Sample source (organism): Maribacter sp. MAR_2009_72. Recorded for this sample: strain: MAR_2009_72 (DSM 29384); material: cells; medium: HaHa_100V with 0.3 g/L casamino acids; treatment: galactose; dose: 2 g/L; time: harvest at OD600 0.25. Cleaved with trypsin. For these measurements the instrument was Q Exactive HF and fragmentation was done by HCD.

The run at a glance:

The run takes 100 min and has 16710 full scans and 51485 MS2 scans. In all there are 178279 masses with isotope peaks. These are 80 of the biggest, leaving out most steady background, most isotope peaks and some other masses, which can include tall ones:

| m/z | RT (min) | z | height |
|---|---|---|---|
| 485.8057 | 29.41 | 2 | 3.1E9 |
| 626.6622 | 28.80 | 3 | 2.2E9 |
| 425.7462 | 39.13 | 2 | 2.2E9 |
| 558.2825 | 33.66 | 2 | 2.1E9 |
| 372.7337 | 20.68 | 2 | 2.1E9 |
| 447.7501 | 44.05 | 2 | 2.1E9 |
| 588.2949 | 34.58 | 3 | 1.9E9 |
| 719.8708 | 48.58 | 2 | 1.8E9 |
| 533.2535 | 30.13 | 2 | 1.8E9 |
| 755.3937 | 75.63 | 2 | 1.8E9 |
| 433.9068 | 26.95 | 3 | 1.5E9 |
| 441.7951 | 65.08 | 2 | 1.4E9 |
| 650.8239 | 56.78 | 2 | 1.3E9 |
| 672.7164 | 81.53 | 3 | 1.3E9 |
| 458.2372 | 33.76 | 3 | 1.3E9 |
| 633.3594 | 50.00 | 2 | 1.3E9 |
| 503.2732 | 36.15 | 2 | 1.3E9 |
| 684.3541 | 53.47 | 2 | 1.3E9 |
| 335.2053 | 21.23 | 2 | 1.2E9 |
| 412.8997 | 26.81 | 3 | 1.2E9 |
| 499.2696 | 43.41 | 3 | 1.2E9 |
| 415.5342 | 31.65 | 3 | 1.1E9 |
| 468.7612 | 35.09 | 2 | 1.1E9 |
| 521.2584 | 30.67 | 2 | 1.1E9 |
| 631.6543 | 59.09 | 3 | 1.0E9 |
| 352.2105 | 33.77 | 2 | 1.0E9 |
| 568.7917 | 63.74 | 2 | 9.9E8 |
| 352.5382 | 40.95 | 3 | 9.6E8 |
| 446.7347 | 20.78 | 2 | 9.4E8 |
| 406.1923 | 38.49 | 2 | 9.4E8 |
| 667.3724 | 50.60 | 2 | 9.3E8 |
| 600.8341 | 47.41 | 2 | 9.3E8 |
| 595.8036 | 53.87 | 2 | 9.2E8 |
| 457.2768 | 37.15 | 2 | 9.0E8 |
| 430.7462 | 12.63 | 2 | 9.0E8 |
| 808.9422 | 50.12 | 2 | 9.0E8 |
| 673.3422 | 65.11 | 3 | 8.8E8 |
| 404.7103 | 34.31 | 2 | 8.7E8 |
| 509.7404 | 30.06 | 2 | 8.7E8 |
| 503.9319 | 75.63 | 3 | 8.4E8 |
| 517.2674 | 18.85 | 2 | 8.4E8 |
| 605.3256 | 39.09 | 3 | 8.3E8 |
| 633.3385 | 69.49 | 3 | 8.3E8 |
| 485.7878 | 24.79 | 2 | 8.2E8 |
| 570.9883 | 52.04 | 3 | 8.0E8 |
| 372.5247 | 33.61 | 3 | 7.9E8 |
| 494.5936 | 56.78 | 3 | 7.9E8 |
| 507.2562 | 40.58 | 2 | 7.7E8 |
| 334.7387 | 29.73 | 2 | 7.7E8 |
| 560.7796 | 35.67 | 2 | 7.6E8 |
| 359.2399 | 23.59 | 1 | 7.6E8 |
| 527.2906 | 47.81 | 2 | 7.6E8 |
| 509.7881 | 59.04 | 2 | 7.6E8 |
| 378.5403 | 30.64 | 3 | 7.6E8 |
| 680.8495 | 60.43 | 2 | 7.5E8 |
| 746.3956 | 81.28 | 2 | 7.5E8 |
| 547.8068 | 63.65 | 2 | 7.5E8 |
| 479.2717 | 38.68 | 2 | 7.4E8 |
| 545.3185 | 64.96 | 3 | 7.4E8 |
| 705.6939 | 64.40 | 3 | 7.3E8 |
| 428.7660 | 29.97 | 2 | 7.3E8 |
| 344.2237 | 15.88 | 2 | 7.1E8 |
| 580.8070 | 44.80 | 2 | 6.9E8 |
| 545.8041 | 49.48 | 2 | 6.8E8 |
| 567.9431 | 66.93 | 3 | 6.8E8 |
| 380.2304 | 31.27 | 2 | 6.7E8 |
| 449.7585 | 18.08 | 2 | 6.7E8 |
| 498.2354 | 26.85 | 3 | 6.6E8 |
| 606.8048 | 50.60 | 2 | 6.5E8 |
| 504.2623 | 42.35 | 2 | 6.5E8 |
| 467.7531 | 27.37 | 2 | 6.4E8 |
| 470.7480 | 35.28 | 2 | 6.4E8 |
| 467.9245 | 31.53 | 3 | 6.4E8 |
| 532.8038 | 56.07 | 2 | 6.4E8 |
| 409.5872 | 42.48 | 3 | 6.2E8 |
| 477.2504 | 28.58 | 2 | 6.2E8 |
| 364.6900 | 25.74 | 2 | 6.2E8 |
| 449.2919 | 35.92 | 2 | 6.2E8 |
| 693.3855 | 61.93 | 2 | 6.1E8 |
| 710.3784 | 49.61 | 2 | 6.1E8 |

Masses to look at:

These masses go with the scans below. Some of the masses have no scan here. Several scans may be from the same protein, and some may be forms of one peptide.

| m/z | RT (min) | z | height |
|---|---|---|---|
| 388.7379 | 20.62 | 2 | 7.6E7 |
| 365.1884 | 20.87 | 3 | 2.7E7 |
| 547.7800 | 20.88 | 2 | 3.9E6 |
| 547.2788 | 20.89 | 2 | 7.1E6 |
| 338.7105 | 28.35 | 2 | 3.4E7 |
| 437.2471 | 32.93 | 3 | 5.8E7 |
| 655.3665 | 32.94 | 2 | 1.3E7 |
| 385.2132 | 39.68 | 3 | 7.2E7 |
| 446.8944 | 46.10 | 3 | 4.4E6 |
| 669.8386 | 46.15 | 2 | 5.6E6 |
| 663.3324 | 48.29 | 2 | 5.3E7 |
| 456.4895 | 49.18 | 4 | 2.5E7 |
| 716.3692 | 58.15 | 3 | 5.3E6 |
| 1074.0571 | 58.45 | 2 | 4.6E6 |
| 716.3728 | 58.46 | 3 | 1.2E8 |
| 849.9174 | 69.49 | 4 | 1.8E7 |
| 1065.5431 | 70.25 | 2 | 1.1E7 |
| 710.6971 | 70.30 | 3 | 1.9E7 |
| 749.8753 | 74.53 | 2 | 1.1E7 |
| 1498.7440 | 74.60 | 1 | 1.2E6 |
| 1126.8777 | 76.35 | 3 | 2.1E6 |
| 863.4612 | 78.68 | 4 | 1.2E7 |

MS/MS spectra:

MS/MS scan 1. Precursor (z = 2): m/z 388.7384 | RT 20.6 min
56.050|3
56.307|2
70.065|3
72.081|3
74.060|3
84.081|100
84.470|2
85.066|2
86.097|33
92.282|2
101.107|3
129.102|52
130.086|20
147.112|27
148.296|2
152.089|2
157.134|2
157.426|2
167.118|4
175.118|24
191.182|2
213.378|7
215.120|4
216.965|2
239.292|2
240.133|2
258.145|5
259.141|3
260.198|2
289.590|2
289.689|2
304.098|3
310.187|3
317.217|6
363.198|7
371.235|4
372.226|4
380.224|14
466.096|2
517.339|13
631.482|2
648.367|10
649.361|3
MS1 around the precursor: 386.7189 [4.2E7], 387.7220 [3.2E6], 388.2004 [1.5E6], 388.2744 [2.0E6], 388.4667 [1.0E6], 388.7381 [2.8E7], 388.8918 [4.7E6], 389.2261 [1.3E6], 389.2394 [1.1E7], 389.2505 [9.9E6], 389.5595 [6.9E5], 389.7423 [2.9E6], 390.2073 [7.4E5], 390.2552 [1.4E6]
Peptide: KMSLGIK
Probability correct: 95%
Close rivals: none close
Source protein: Small ribosomal subunit protein bS1 (SAMN05192540_0069, A0A1H4J1W1, Maribacter dokdonensis)
Ion assignments:
ion	m/z
imm(K-17)	84.081
y(1)-18	129.102
imm(L/I)	86.097
y(1)	147.112
y(1)-17	130.086
precursor-17^2	380.224
y(5)	517.339
y(6)	648.367
y(3)	317.217
int SLG	258.145
b(5)^2	259.141
a(1)	101.107
y(2)	260.198
int SLG-18	240.133

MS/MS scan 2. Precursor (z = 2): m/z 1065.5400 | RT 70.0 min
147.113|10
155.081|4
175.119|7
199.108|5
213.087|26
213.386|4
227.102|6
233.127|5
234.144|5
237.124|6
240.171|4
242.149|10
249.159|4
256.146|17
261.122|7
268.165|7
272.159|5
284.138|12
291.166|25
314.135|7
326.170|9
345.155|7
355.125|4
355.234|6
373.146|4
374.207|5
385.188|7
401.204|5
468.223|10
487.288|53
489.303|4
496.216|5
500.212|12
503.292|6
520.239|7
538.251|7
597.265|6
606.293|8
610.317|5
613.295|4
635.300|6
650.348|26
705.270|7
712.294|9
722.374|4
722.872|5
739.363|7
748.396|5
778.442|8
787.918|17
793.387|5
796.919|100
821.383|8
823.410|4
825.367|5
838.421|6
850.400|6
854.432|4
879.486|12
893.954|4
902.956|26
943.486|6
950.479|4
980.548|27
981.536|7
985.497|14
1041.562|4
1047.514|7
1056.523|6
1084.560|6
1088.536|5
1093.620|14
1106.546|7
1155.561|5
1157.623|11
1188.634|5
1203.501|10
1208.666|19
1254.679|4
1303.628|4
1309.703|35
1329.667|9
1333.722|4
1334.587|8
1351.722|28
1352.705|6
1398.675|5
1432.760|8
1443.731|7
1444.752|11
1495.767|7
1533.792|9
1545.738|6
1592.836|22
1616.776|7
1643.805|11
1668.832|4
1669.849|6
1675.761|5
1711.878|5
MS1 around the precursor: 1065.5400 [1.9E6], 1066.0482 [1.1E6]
Peptide: [Gln->pyro-Glu]-QLTPDPWTDITTKYPVGSK
Probability correct: 99%
Close rivals: none close
Source protein: Small ribosomal subunit protein bS1 (SAMN05192540_0069, A0A1H4J1W1, Maribacter dokdonensis)
Ion assignments:
ion	m/z
y(14)^2	796.919
y(5)	487.288
y(12)	1309.703
y(9)	980.548
int PD	213.087
y(16)^2	902.956
y(6)	650.348
y(3)	291.166
y(14)	1592.836
y(11)	1208.666
int PW-28	256.146
y(14)-18^2	787.918
y(10)	1093.620
int PW	284.138
y(8)	879.486
int DPWT	500.212
b(14)	1643.805
y(1)	147.113
int PDPWTD	712.294
b(3)	326.170
y(7)	778.442
b(7)	821.383
b(5)	538.251
int PWT	385.188
y(13)	1495.767
b(5)-18	520.239
int YP	261.122
int TPD	314.135
b(6)	635.300
precursor-18^2	1056.523
int PDPWT	597.265
int TP	199.108
int YP-28	233.127
y(13)^2	748.396
a(7)	793.387
y(2)	234.144
int PDPW	496.216
y(15)^2	854.432
int PWTDI	613.295
y(16)-18^2	893.954

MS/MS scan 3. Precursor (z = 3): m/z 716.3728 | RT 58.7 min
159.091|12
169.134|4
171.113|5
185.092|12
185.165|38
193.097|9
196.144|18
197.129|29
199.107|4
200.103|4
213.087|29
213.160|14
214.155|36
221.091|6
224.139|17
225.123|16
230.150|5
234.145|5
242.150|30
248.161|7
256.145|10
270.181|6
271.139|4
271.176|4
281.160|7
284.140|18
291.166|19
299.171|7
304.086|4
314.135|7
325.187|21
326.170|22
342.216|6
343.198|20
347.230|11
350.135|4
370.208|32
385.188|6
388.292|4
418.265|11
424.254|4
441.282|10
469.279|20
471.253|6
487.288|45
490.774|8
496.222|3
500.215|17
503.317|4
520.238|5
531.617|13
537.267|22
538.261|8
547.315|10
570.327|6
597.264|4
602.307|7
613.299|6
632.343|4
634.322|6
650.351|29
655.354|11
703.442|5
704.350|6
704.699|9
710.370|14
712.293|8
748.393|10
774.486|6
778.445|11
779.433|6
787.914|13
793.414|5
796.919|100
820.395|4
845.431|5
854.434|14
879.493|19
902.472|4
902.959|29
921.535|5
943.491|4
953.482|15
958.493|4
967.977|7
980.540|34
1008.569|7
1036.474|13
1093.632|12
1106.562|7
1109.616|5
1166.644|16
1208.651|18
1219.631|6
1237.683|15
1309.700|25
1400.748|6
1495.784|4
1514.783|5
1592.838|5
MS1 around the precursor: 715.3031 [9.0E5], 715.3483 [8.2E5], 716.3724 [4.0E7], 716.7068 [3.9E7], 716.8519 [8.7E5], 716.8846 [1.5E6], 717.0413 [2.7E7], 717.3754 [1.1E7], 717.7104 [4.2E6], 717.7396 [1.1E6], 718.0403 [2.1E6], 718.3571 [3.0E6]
Relative to scan 2, this peptide measures about 17.03 Da heavier. Recurring here: that scan's y(11), y(12), y(13), y(13)^2, y(14), y(14)^2, y(15)^2 and y(16)^2. Shifted by that mass: scan 2's b(3) to 343.198.
Peptide: QLTPDPWTDITTKYPVGSK
Probability correct: 99%
Close rivals: none close
Source protein: Small ribosomal subunit protein bS1 (SAMN05192540_0069, A0A1H4J1W1, Maribacter dokdonensis)
Ion assignments:
ion	m/z
y(14)^2	796.919
y(5)	487.288
a(2)	214.155
y(9)	980.540
b(2)	242.150
y(16)^2	902.959
y(6)	650.351
int PD	213.087
int PV	197.129
y(12)	1309.700
b(5)-18	537.267
b(3)-17	326.170
b(3)-18	325.187
y(5)-18	469.279
b(3)	343.198
y(3)	291.166
y(8)	879.493
y(11)	1208.651
int PW	284.140
b(2)-18	224.139
int DPWT	500.215
b(2)-17	225.123
y(17)^2	953.482
y(15)^2	854.434
precursor-18^3	710.370
y(14)-18^2	787.914
b(9)-18	1036.474
int PD-28	185.092
y(10)	1093.632
imm(W)	159.091
y(7)	778.445
y(12)^2	655.354
y(10)^2	547.315
int PW-28	256.145
y(13)^2	748.393
int PDPWTD	712.293
y(9)^2	490.774
int TPD	314.135
y(16)^3	602.307
int PWT	385.188
b(6)-18	634.322
int PWTDI	613.299
int TK	230.150
y(14)	1592.838
y(2)	234.145
y(15)-18^2	845.431
int TP-28	171.113
y(6)-18	632.343
int TP	199.107
y(13)	1495.784
b(7)-18	820.395
int PV-28	169.134
int PDPWT	597.264
int PDPW	496.222

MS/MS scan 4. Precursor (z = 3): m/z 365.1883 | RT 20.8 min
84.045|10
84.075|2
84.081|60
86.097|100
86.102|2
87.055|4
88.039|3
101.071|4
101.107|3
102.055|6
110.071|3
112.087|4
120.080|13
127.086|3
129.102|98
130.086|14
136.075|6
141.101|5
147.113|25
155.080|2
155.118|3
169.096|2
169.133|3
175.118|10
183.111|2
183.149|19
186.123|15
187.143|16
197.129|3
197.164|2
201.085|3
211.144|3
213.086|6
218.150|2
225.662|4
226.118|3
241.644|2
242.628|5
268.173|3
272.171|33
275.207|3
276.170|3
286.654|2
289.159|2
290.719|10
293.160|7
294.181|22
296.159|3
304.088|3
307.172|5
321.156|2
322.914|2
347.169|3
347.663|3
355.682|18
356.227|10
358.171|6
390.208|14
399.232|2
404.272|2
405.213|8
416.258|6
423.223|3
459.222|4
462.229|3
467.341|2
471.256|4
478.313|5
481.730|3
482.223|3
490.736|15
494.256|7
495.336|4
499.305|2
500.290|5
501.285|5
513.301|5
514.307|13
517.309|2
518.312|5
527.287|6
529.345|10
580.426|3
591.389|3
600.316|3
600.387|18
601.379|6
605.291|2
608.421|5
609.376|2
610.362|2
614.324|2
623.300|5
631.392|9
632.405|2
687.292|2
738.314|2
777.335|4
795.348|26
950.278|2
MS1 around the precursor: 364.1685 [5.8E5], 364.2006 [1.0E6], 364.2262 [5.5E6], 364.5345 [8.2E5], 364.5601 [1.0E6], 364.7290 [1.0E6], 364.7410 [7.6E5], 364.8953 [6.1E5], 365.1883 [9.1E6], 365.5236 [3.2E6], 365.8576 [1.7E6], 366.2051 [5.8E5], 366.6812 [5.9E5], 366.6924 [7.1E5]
Peptide: LGKGDEAEFK
Probability correct: 99%
Close rivals: none close
Source protein: Small ribosomal subunit protein bS1 (SAMN05192540_0069, A0A1H4J1W1, Maribacter dokdonensis)
Ion assignments:
ion	m/z
imm(L/I)	86.097
y(1)-18	129.102
imm(K-17)	84.081
y(7)	795.348
y(1)	147.113
y(2)	294.181
y(9)^2	490.736
y(1)-17	130.086
imm(F)	120.080
imm(E-18)	84.045
b(4)	356.227
y(3)-18	405.213
y(4)	494.256
int GKGD	358.171
imm(E)	102.055
b(3)-18^2	141.101
y(5)	623.300
b(5)	471.256
y(7)-18	777.335
imm(K)	101.107
y(9)-18^2	481.730
y(3)	423.223
y(8)^2	462.229
y(2)-18	276.170
imm(D)	88.039
y(9)-17^2	482.223
y(5)-18	605.291

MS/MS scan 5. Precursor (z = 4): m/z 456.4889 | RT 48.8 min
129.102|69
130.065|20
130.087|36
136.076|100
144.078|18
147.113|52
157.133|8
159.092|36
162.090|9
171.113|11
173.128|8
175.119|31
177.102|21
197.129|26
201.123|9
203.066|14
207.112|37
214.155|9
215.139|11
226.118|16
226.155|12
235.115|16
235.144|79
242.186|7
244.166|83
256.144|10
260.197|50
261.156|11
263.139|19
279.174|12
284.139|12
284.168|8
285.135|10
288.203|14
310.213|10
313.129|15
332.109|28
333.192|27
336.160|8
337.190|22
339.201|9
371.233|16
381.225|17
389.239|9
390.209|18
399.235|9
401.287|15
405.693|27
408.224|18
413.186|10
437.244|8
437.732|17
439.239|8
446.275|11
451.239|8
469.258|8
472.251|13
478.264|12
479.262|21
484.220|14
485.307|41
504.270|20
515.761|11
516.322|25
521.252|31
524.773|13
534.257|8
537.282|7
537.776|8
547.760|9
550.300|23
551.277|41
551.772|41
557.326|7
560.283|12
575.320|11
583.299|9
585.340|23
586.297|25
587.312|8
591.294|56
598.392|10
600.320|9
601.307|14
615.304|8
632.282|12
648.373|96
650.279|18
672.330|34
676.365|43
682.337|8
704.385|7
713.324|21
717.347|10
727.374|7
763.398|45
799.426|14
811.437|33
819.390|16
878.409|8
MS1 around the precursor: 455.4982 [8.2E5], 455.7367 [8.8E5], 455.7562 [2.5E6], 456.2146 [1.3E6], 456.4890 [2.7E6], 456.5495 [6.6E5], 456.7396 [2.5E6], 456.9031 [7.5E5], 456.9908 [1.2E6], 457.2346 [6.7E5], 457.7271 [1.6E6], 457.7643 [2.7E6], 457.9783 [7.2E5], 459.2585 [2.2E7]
Peptide: QLEKHPWEALSDEIK
Probability correct: 99%
Close rivals: none close
Source protein: Small ribosomal subunit protein bS1 (SAMN05192540_0069, A0A1H4J1W1, Maribacter dokdonensis)
Ion assignments:
ion	m/z
y(1)-18	129.102
y(5)	591.294
y(1)	147.113
y(2)	260.197
b(9)-18^2	551.277
b(9)-17^2	551.772
y(1)-17	130.087
imm(W)	159.092
y(4)	504.270
y(3)-18	371.233
b(8)^2	524.773
b(9)^2	560.283
b(8)-18^2	515.761
a(2)	214.155
y(3)	389.239
b(7)-18^2	451.239
y(2)-18	242.186
y(6)	704.385
Apparently also in the isolation window: DRITEGFAAFNK [z=3] - y(2) 261.156, y(3) 408.224, y(4) 479.262, y(5) 550.300, b(6) 672.330

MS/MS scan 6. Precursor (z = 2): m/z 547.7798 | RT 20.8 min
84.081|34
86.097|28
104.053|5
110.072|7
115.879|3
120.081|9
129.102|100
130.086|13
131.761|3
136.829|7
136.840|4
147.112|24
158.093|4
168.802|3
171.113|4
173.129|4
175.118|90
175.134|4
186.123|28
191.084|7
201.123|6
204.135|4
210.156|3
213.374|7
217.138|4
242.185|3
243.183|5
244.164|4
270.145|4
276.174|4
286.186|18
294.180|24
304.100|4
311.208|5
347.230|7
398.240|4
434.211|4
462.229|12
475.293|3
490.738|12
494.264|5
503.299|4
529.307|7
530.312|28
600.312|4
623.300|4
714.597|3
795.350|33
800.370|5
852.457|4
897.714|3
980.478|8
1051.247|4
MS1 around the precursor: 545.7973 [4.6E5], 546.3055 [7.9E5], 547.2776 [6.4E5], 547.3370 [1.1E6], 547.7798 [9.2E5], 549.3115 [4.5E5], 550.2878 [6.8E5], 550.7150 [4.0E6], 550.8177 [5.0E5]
Peptide: LGKGDEAEFK at M+1
Probability correct: 99%
Close rivals: none close
Source protein: Small ribosomal subunit protein bS1 (SAMN05192540_0069, A0A1H4J1W1, Maribacter dokdonensis)
Ion assignments:
ion	m/z
y(1)-18	129.102
imm(K-17)	84.081
y(7)	795.350
imm(L/I)	86.097
y(1)	147.112
y(2)	294.180
y(1)-17	130.086
y(8)^2	462.229
y(9)^2	490.738
imm(F)	120.081
y(9)	980.478
y(4)	494.264
b(8)	800.370
y(5)	623.300
b(2)	171.113

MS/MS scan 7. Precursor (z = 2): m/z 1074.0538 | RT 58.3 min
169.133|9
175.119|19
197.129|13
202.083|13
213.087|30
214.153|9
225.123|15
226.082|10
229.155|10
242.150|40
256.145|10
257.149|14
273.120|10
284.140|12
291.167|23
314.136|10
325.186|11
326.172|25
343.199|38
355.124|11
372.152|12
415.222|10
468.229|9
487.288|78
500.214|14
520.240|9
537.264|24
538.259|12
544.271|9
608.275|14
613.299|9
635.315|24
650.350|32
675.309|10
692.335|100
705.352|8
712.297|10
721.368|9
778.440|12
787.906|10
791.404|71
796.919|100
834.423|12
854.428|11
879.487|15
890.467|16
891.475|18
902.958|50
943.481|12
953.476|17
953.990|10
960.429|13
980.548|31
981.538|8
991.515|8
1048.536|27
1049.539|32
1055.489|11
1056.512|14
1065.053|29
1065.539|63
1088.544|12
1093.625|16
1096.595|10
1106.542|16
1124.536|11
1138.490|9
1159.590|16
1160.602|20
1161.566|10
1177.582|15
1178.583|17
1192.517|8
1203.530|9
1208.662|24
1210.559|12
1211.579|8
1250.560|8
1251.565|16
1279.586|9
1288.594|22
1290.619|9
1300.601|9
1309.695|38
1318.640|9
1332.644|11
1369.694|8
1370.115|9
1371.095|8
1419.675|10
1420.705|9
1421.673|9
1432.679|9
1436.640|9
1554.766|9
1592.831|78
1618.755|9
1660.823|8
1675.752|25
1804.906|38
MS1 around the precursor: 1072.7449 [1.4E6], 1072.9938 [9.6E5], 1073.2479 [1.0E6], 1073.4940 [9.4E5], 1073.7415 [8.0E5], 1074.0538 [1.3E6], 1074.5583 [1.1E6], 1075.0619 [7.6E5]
The same neutral mass as scan 3, in a different charge state and at about the same time. The peaks in common include scan 3's y(10), y(11), y(12), y(14), y(14)^2, y(15)^2, y(16)^2 and y(17)^2.
Peptide: QLTPDPWTDITTKYPVGSK
Probability correct: 99%
Close rivals: none close
Source protein: Small ribosomal subunit protein bS1 (SAMN05192540_0069, A0A1H4J1W1, Maribacter dokdonensis)
Ion assignments:
ion	m/z
y(14)^2	796.919
y(14)	1592.831
y(5)	487.288
precursor-17^2	1065.539
y(16)^2	902.958
b(2)	242.150
b(3)	343.199
y(12)	1309.695
y(16)	1804.906
y(6)	650.350
y(9)	980.548
int PD	213.087
precursor-18^2	1065.053
b(3)-17	326.172
b(5)-18	537.264
y(11)	1208.662
y(3)	291.167
y(17)^2	953.476
y(10)	1093.625
b(2)-17	225.123
y(8)	879.487
int DPWT	500.214
int PV	197.129
y(7)	778.440
int PW	284.140
b(5)-17	538.259
b(3)-18	325.186
y(15)^2	854.428
int PW-28	256.145
int TPD	314.136
y(14)-18^2	787.906
int PDPWTD	712.297
int PWTDI	613.299
int PV-28	169.133
a(2)	214.153
b(14)	1660.823

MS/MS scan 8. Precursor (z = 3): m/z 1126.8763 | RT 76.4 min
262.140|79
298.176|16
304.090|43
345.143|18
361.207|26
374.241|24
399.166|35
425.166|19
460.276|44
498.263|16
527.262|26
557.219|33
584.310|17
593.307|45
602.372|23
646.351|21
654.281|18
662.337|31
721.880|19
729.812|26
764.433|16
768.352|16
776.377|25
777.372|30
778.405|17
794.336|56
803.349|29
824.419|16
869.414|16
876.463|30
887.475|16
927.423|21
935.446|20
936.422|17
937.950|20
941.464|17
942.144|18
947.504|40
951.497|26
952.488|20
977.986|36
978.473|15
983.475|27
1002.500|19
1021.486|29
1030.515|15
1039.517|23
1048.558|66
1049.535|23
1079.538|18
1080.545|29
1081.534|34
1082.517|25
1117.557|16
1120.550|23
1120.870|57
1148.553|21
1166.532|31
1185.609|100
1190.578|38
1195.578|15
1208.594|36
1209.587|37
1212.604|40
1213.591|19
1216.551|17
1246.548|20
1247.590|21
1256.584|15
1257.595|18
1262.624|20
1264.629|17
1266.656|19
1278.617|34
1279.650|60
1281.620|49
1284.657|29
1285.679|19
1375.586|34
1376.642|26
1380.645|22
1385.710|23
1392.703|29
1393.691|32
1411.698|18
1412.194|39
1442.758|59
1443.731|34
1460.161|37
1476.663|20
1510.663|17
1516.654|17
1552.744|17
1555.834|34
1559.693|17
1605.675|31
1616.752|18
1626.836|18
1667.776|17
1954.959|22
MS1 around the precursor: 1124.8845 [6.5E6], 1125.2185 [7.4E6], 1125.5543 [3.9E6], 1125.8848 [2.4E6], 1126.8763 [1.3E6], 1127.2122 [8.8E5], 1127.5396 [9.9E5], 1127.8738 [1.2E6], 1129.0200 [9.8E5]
Peptide: [Gln->pyro-Glu]-QTTENPWDKYETEFALGTVHTATISDVVDK
Probability correct: 99%
Close rivals: none close
Source protein: Small ribosomal subunit protein bS1 (SAMN05192540_0069, A0A1H4J1W1, Maribacter dokdonensis)
Ion assignments:
ion	m/z
y(11)	1185.609
y(2)	262.140
y(10)	1048.558
y(14)	1442.758
precursor-18^3	1120.870
b(13)-18^2	794.336
y(11)^2	593.307
y(4)	460.276
y(22)^2	1212.604
y(9)	947.504
y(25)^2 isotope	1412.194
b(26)^2	1460.161
int PWD	399.166
y(15)	1555.834
b(11)	1375.586
b(5)	557.219
y(6)	662.337
b(13)	1605.675
y(8)	876.463
y(12)	1284.657
b(13)^2	803.349
b(12)-18^2	729.812
y(3)	361.207
int PWDK	527.262
y(13)	1385.710
y(21)^2	1148.553
b(10)	1246.548
y(12)-18	1266.656
y(14)^2	721.880
b(4)-18	425.166
y(19)^2	1002.500
int TEN	345.143
y(25)^2	1411.698
b(6)	654.281
b(29)^2	1616.752
y(11)-18^2	584.310
b(21)^2	1216.551
y(15)^2	778.405
y(17)^2	887.475

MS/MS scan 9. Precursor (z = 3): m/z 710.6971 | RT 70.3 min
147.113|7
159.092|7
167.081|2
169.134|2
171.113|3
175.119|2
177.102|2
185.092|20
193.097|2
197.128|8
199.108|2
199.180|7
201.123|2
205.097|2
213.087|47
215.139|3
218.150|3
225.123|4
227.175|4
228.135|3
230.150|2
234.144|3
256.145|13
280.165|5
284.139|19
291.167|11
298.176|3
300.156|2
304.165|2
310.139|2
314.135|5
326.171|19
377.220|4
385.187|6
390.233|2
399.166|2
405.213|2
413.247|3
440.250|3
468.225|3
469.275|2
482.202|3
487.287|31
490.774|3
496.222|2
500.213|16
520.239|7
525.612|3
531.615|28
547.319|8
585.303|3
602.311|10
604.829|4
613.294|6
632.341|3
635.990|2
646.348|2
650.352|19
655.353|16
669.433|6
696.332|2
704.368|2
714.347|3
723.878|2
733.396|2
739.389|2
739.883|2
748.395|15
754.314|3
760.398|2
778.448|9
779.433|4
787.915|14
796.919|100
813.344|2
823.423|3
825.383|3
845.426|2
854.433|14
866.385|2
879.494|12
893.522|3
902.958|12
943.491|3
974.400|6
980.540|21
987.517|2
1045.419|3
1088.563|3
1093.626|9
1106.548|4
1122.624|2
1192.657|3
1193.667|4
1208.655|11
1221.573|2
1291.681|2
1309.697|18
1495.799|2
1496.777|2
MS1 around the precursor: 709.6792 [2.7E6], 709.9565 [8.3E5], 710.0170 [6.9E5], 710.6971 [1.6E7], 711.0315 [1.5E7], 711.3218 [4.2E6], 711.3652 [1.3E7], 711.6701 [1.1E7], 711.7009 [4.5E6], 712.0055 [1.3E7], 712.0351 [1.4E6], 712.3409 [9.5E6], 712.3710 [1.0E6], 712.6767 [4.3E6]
Same neutral mass as scan 2, at another charge and at about the same time. Shared peaks include scan 2's y(9), y(10), y(11), y(12), y(13)^2, y(14)^2, y(15)^2 and y(16)^2.
Peptide: [Gln->pyro-Glu]-QLTPDPWTDITTKYPVGSK
Probability correct: 99%
Close rivals: none close
Source protein: Small ribosomal subunit protein bS1 (SAMN05192540_0069, A0A1H4J1W1, Maribacter dokdonensis)
Ion assignments:
ion	m/z
y(14)^2	796.919
int PD	213.087
y(5)	487.287
y(9)	980.540
int PD-28	185.092
b(3)	326.171
y(6)	650.352
int PW	284.139
y(12)	1309.697
int DPWT	500.213
y(12)^2	655.353
y(13)^2	748.395
y(15)^2	854.433
y(14)-18^2	787.915
int PW-28	256.145
y(16)^2	902.958
y(8)	879.494
y(11)	1208.655
y(3)	291.167
y(16)^3	602.311
y(10)	1093.626
y(7)	778.448
y(10)^2	547.319
a(2)	197.128
imm(W)	159.092
b(5)-18	520.239
y(1)	147.113
int PWT	385.187
int PWTDI	613.294
int TPD	314.135
b(2)	225.123
y(11)^2	604.829
int LT	215.139
y(9)^2	490.774
y(6)-18	632.341
y(2)	234.144
int TP-28	171.113
a(3)	298.176
y(8)^2	440.250
int PWTDIT	714.347
y(12)-18^2	646.348
int PDP	310.139
y(5)-18	469.275
y(17)^3	635.990
y(15)-18^2	845.426
int PDPW	496.222
y(13)-17^2	739.883
int TP	199.108
int TK	230.150
b(4)-18	405.213
y(4)	390.233
y(12)-18	1291.681
int DPW	399.166
y(13)-18^2	739.389

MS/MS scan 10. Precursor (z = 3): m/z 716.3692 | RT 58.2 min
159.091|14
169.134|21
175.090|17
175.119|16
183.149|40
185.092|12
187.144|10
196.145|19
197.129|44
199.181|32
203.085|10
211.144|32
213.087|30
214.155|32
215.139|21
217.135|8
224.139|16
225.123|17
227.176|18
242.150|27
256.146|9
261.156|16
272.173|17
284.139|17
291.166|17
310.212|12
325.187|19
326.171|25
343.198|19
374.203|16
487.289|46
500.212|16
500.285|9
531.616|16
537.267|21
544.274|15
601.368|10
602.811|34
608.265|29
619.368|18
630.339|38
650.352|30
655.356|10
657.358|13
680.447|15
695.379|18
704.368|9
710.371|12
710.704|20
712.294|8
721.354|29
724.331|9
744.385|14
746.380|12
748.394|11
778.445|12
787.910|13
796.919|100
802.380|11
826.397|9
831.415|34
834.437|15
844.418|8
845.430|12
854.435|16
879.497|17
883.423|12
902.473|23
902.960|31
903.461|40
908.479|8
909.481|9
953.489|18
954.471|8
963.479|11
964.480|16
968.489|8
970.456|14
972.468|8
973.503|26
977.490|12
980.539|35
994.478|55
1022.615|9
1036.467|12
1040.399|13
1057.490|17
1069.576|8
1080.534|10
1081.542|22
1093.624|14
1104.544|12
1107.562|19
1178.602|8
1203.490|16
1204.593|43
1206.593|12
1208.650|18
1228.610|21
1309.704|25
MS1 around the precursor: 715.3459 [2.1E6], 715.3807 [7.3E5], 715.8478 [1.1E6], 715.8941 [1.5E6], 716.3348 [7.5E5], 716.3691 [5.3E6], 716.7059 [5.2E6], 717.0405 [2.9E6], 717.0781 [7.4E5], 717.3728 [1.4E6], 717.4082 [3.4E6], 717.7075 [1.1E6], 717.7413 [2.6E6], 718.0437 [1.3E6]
The same neutral mass as scan 7, in a different charge state and at about the same time. Recurring here: that scan's y(9), y(10), y(11), y(12), y(14)^2, y(15)^2, y(16)^2 and y(17)^2.
Peptide: QLTPDPWTDITTKYPVGSK
Probability correct: 99%
Close rivals: none close
Source protein: Small ribosomal subunit protein bS1 (SAMN05192540_0069, A0A1H4J1W1, Maribacter dokdonensis)
Ion assignments:
ion	m/z
y(14)^2	796.919
y(5)	487.289
y(16)^2 isotope	903.461
y(9)	980.539
a(2)	214.155
y(16)^2	902.960
y(6)	650.352
b(2)	242.150
b(3)-17	326.171
y(12)	1309.704
b(5)-18	537.267
precursor-17^3	710.704
b(3)-18	325.187
b(3)	343.198
y(17)^2	953.489
y(11)	1208.650
y(8)	879.497
b(2)-17	225.123
y(3)	291.166
b(2)-18	224.139
int DPWT	500.212
y(15)^2	854.435
imm(W)	159.091
y(10)	1093.624
y(14)-18^2	787.910
y(7)	778.445
y(15)-18^2	845.430
precursor-18^3	710.371
b(9)-18	1036.467
y(13)^2	748.394
y(12)^2	655.356
int PDPWTD	712.294

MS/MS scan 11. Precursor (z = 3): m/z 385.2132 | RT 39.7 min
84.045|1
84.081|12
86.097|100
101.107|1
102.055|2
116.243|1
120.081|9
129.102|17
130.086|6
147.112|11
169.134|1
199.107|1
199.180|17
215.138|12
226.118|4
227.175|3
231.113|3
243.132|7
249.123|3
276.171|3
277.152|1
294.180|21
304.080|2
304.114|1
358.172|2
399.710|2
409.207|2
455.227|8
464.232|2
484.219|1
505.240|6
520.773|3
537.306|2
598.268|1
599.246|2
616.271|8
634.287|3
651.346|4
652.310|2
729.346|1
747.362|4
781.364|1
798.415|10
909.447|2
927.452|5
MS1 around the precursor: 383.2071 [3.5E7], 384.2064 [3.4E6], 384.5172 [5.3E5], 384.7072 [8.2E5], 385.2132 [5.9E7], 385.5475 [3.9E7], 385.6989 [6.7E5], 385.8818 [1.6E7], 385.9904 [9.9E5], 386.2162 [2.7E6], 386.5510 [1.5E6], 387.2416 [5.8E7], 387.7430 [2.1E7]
Peptide: IIEFNKDFK
Probability correct: 99%
Close rivals: none close
Source protein: Small ribosomal subunit protein bS1 (SAMN05192540_0069, A0A1H4J1W1, Maribacter dokdonensis)
Ion assignments:
ion	m/z
imm(L/I)	86.097
y(2)	294.180
y(1)-18	129.102
a(2)	199.180
int IE-28	215.138
imm(K-17)	84.081
y(1)	147.112
y(6)	798.415
imm(F)	120.081
y(7)-18^2	455.227
int IE	243.132
y(1)-17	130.086
int FNKD	505.240
y(7)	927.452
y(5)	651.346
y(8)^2	520.773
b(2)	227.175
y(2)-18	276.171
y(3)	409.207
int NKD	358.172
imm(E)	102.055
y(6)^2	399.710
y(4)	537.306
y(7)-18	909.447
y(7)^2	464.232
y(2)-17	277.152
imm(K)	101.107
imm(E-18)	84.045

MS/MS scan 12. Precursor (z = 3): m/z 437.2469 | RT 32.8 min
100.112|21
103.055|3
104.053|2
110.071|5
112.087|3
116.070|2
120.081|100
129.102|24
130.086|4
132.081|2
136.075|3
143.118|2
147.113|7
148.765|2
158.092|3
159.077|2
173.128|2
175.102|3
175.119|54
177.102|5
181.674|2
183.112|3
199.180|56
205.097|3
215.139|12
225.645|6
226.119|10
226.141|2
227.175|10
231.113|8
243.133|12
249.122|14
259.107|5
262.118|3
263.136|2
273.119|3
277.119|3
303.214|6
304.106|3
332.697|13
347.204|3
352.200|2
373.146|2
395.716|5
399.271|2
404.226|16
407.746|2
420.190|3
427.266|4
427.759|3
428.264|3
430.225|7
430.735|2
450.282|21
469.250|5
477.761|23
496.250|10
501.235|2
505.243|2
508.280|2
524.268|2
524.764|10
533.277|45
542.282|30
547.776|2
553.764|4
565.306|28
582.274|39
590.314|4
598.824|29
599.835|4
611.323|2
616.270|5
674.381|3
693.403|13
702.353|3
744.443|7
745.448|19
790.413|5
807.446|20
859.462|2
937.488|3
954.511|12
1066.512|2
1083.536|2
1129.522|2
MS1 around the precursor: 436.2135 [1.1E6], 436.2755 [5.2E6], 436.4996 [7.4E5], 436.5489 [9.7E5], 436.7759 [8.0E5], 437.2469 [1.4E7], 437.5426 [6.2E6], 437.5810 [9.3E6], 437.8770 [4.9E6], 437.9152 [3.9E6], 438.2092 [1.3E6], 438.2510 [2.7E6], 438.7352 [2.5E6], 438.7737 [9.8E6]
Relative to scan 11, this peptide measures about 156.10 Da heavier. Shared peaks include scan 11's b(2). Moved by the same mass: that scan's y(1) to 303.214 (y(2) here), y(2) to 450.282 (y(3) here), y(3) to 565.306 (y(4) here), y(4) to 693.403 (y(5) here), y(5) to 807.446 (y(6) here).
Peptide: IIEFNKDFKR
Probability correct: 99%
Close rivals: none close
Source protein: Small ribosomal subunit protein bS1 (SAMN05192540_0069, A0A1H4J1W1, Maribacter dokdonensis)
Ion assignments:
ion	m/z
imm(F)	120.081
a(2)	199.180
y(1)	175.119
y(8)-18^2	533.277
y(8)^2	542.282
y(9)^2	598.824
y(4)	565.306
y(7)^2	477.761
y(3)	450.282
y(6)	807.446
y(6)^2	404.226
int EF-28	249.122
y(5)	693.403
int IE-28	215.139
y(7)	954.511
int IE	243.133
b(2)	227.175
y(2)	303.214
y(3)^2	225.645
int EF-18	259.107
y(6)-17	790.413
y(6)-17^2	395.716
y(7)-17^2	469.250
y(9)-17^2	590.314
y(5)^2	347.204
y(1)-17	158.092
int FN	262.118
int EF	277.119
y(7)-17	937.488
imm(R-17)	112.087
int FNKD	505.243

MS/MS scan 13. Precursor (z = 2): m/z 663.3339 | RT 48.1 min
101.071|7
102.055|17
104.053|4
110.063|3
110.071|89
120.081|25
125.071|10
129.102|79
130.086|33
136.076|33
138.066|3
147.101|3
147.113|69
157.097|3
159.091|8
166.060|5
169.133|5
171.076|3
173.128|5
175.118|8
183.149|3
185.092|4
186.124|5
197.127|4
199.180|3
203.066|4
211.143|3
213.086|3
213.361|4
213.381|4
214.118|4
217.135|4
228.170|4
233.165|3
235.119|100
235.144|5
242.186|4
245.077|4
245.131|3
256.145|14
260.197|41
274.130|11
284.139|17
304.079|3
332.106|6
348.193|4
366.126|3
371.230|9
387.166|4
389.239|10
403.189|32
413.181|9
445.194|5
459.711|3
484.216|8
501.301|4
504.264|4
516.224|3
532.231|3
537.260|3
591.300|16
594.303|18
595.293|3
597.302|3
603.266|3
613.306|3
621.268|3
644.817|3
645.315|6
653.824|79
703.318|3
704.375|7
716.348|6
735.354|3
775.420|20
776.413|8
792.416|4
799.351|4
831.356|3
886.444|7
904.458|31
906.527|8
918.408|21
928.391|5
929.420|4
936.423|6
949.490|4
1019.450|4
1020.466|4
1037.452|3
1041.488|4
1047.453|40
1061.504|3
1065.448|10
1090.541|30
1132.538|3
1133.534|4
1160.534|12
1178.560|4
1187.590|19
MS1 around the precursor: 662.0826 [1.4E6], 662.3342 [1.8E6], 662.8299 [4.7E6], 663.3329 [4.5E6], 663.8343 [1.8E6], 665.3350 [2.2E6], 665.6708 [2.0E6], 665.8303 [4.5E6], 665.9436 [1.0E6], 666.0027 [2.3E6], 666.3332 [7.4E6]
Peptide: HPWEALSDEIK at M+1
Probability correct: 99%
Close rivals: none close
Source protein: Small ribosomal subunit protein bS1 (SAMN05192540_0069, A0A1H4J1W1, Maribacter dokdonensis)
Ion assignments:
ion	m/z
b(2)	235.119
imm(H)	110.071
y(1)-18	129.102
precursor-18^2	653.824
y(1)	147.113
y(2)	260.197
b(9)-18	1047.453
y(1)-17	130.086
b(3)-18	403.189
y(8)	904.458
y(9)	1090.541
b(8)-18	918.408
y(7)	775.420
y(10)	1187.590
y(10)^2	594.303
imm(E)	102.055
int PW	284.139
y(5)	591.300
int PW-28	256.145
b(10)-18	1160.534
y(3)	389.239
b(9)	1065.448
y(3)-18	371.230
int PWE	413.181
imm(W)	159.091
int PWEA	484.216
y(6)	704.375
y(8)-18	886.444
int SDE	332.106
b(6)-18	716.348
b(8)	936.423
int LSDE	445.194
int DE	245.077
int SD	203.066
y(2)-18	242.186
y(4)	504.264
int WEA	387.166
b(10)	1178.560
y(9)-17^2	537.260
int PWEAL	597.302
b(5)-18	603.266
b(8)-18^2	459.711
b(4)-18	532.231
b(5)	621.268

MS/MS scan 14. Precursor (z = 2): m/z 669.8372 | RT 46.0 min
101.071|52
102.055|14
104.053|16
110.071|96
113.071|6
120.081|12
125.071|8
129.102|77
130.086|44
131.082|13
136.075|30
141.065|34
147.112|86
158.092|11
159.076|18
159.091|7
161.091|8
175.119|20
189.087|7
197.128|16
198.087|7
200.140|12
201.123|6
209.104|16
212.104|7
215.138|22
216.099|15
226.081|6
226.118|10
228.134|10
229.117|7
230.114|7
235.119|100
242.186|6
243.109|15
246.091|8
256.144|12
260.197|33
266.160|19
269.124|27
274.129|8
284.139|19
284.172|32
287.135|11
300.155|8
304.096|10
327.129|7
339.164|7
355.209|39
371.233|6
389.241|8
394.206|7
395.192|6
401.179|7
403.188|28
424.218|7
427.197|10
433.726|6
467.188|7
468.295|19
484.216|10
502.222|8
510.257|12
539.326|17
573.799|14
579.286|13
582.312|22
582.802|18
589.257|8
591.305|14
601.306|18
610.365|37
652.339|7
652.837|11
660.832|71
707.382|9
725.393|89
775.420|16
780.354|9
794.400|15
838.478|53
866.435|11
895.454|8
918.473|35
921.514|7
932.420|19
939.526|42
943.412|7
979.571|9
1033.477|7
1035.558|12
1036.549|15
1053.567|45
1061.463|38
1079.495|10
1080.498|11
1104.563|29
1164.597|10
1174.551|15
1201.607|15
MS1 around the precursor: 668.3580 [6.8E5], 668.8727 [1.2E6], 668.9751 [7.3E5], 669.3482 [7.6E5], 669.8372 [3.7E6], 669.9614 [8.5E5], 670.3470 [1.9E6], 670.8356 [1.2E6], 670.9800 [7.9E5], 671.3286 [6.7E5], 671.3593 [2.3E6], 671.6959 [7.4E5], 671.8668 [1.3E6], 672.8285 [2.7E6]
Compared with scan 5, the neutral mass is about 484.27 Da lighter. Shared peaks include that scan's y(1), y(2), y(3) and y(5).
Peptide: HPWE[Methyl]ALSDEIK
Probability correct: 90%
Close rivals: none close
Source protein: Small ribosomal subunit protein bS1 (SAMN05192540_0069, A0A1H4J1W1, Maribacter dokdonensis)
Ion assignments:
ion	m/z
b(2)	235.119
imm(H)	110.071
y(1)	147.112
y(1)-18	129.102
precursor-18^2	660.832
y(1)-17	130.086
b(9)-18	1061.463
y(8)	918.473
y(2)	260.197
y(9)	1104.563
b(3)-18	403.188
b(8)-18	932.420
y(10)^2	601.306
y(7)	775.420
y(10)	1201.607
b(10)-18	1174.551
y(5)	591.305
imm(E)	102.055
b(9) isotope	1080.498
b(9)	1079.495
int PWE[Methyl]	427.197
y(3)	389.241
imm(W)	159.091
int WE[Methyl]A	401.179
y(2)-18	242.186
y(3)-18	371.233

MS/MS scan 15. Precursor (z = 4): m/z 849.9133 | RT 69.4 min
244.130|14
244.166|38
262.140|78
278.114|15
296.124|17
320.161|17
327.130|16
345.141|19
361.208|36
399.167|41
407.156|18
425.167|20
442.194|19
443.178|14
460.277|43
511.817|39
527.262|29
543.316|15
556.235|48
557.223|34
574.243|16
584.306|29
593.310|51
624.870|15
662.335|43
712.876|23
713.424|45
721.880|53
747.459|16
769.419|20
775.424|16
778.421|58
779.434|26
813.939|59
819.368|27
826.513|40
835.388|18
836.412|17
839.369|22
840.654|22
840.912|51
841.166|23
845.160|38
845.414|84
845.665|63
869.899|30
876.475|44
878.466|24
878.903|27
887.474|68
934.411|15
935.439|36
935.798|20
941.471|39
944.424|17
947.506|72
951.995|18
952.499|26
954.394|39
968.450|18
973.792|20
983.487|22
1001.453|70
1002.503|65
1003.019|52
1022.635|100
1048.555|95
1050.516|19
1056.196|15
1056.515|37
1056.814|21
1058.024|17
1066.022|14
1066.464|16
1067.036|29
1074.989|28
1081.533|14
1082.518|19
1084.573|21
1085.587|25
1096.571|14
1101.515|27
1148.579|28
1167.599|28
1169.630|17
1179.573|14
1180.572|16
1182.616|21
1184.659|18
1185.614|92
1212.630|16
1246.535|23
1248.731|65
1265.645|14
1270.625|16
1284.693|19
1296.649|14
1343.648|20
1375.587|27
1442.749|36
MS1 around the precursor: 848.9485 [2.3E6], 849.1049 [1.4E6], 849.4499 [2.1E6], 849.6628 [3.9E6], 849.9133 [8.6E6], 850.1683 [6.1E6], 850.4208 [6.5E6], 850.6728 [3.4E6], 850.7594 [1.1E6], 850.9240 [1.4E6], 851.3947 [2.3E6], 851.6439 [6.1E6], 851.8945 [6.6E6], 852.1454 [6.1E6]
Peptide: QTTENPWDKYETEFALGTVHTATISDVVDK at M+1
Probability correct: 99%
Close rivals: none close
Source protein: Small ribosomal subunit protein bS1 (SAMN05192540_0069, A0A1H4J1W1, Maribacter dokdonensis)
Ion assignments:
ion	m/z
y(10)	1048.555
y(11)	1185.614
precursor-17^4	845.414
y(2)	262.140
y(9)	947.506
y(17)^2	887.474
precursor-17^4 isotope	845.665
y(16)^2	813.939
y(15)^2	778.421
y(14)^2	721.880
y(11)^2	593.310
b(5)-18	556.235
y(8)	876.475
y(6)	662.335
y(4)	460.277
int PWD	399.167
y(25)^3	941.471
b(8)-18	954.394
precursor-18^4	845.160
y(14)	1442.749
y(3)	361.208
b(5)-17	557.223
int PWDK	527.262
y(11)-18^2	584.306
y(20)^2	1067.036
y(21)^2	1148.579
y(11)-18	1167.599
b(11)-17	1375.587
int PWDKYE	819.368
y(18)^2 isotope	952.499
y(17)-18^2	878.466
y(14)-18^2	712.876
b(10)-17	1246.535
b(7)-18	839.369
y(15)-18^2	769.419
y(12)	1284.693
int TEN	345.141
b(4)-18	442.194
y(18)^2	951.995
b(16)-18^2	968.450
y(20)-18^2	1058.024
y(7)	775.424
int TEN-18	327.130
b(5)	574.243
y(22)^2	1212.630
y(2)-18	244.130
b(4)-17	443.178

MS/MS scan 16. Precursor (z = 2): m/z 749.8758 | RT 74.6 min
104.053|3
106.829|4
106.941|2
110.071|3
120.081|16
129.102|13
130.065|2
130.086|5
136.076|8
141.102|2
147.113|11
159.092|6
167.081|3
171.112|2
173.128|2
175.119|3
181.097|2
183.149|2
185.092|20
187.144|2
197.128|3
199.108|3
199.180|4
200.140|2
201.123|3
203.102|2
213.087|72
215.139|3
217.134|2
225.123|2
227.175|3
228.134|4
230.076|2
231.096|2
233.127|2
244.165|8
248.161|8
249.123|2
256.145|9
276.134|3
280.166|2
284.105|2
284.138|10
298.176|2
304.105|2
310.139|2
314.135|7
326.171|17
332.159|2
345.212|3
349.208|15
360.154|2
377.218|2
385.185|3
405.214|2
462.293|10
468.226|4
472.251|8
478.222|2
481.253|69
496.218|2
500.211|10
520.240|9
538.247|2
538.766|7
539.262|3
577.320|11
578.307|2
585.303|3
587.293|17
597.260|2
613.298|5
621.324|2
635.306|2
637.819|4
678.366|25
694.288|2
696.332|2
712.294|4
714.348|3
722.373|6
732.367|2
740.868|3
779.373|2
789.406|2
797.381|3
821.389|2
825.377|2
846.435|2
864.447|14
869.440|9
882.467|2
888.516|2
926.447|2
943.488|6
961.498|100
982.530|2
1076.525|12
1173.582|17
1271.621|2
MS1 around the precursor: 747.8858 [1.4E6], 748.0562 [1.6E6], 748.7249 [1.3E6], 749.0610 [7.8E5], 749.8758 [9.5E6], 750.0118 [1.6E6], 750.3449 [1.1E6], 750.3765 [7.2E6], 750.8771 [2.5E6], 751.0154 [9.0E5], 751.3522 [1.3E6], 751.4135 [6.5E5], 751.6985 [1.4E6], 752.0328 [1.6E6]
Compared with scan 2, this peptide measures about 631.33 Da lighter. Shared peaks include that scan's b(3), b(5), b(6), b(7) and y(1). Moved by the same mass: that scan's y(8) to 248.161 (y(2) here), y(10) to 462.293 (y(4) here), y(12) to 678.366 (y(6) here), y(13) to 864.447 (y(7) here), y(14) to 961.498 (y(8) here).
Peptide: [Gln->pyro-Glu]-QLTPDPWTDITTK
Probability correct: 99%
Close rivals: none close
Source protein: Small ribosomal subunit protein bS1 (SAMN05192540_0069, A0A1H4J1W1, Maribacter dokdonensis)
Ion assignments:
ion	m/z
y(8)	961.498
int PD	213.087
y(8)^2	481.253
y(6)	678.366
int PD-28	185.092
y(10)	1173.582
b(3)	326.171
y(10)^2	587.293
y(3)	349.208
y(7)	864.447
y(1)-18	129.102
y(9)	1076.525
y(5)	577.320
y(1)	147.113
int DPWT	500.211
y(4)	462.293
int PW	284.138
int PW-28	256.145
b(5)-18	520.240
y(8)-18^2	472.251
y(2)	248.161
int TPD	314.135
y(9)^2	538.766
imm(W)	159.092
y(8)-18	943.488
int PWTDI	613.298
y(1)-17	130.086
y(11)^2	637.819
int PDPWTD	712.294
int PWT	385.185
precursor-18^2	740.868
a(2)	197.128
int PWTDIT	714.348
int LT	215.139
int TP	199.108
b(2)	225.123
a(3)	298.176
int TT	203.102
int TP-28	171.112
int PDPW	496.218
b(6)	635.306
int PDP	310.139
int TP-18	181.097
b(5)	538.247
int LT-28	187.144
y(7)-18	846.435
b(4)-18	405.214
b(7)	821.389

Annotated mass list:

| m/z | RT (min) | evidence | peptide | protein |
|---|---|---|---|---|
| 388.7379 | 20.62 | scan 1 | KMSLGIK | Small ribosomal subunit protein bS1 (A0A1H4J1W1) |
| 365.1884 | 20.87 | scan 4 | LGKGDEAEFK | Small ribosomal subunit protein bS1 (A0A1H4J1W1) |
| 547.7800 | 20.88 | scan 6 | LGKGDEAEFK at M+1 | Small ribosomal subunit protein bS1 (A0A1H4J1W1) |
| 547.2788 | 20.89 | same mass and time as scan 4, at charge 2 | LGKGDEAEFK | Small ribosomal subunit protein bS1 (A0A1H4J1W1) |
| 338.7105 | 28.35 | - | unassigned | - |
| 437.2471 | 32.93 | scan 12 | IIEFNKDFKR | Small ribosomal subunit protein bS1 (A0A1H4J1W1) |
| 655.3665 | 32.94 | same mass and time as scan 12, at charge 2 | IIEFNKDFKR | Small ribosomal subunit protein bS1 (A0A1H4J1W1) |
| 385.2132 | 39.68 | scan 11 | IIEFNKDFK | Small ribosomal subunit protein bS1 (A0A1H4J1W1) |
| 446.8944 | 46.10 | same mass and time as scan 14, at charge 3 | HPWE[Methyl]ALSDEIK | Small ribosomal subunit protein bS1 (A0A1H4J1W1) |
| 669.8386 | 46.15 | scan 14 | HPWE[Methyl]ALSDEIK | Small ribosomal subunit protein bS1 (A0A1H4J1W1) |
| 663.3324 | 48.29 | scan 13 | HPWEALSDEIK at M+1 | Small ribosomal subunit protein bS1 (A0A1H4J1W1) |
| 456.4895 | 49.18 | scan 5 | QLEKHPWEALSDEIK | Small ribosomal subunit protein bS1 (A0A1H4J1W1) |
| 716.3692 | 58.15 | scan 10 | QLTPDPWTDITTKYPVGSK | Small ribosomal subunit protein bS1 (A0A1H4J1W1) |
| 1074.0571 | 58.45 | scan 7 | QLTPDPWTDITTKYPVGSK | Small ribosomal subunit protein bS1 (A0A1H4J1W1) |
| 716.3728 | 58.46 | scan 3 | QLTPDPWTDITTKYPVGSK | Small ribosomal subunit protein bS1 (A0A1H4J1W1) |
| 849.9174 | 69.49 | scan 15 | QTTENPWDKYETEFALGTVHTATISDVVDK at M+1 | Small ribosomal subunit protein bS1 (A0A1H4J1W1) |
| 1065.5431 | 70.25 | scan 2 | [Gln->pyro-Glu]-QLTPDPWTDITTKYPVGSK | Small ribosomal subunit protein bS1 (A0A1H4J1W1) |
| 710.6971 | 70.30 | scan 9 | [Gln->pyro-Glu]-QLTPDPWTDITTKYPVGSK | Small ribosomal subunit protein bS1 (A0A1H4J1W1) |
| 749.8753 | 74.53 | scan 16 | [Gln->pyro-Glu]-QLTPDPWTDITTK | Small ribosomal subunit protein bS1 (A0A1H4J1W1) |
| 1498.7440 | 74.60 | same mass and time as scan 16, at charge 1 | [Gln->pyro-Glu]-QLTPDPWTDITTK | Small ribosomal subunit protein bS1 (A0A1H4J1W1) |
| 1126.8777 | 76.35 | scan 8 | [Gln->pyro-Glu]-QTTENPWDKYETEFALGTVHTATISDVVDK | Small ribosomal subunit protein bS1 (A0A1H4J1W1) |
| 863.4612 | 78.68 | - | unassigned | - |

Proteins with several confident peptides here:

- Scans 1, 2, 3, 4, 5, 6, 7, 8, 9, 10, 11, 12, 13, 14, 15 and 16: 9 peptides of Small ribosomal subunit protein bS1 (SAMN05192540_0069, A0A1H4J1W1, Maribacter dokdonensis). These scans cover residues 306-320, 386-411, 480-509 and 536-555 of its 611 residues.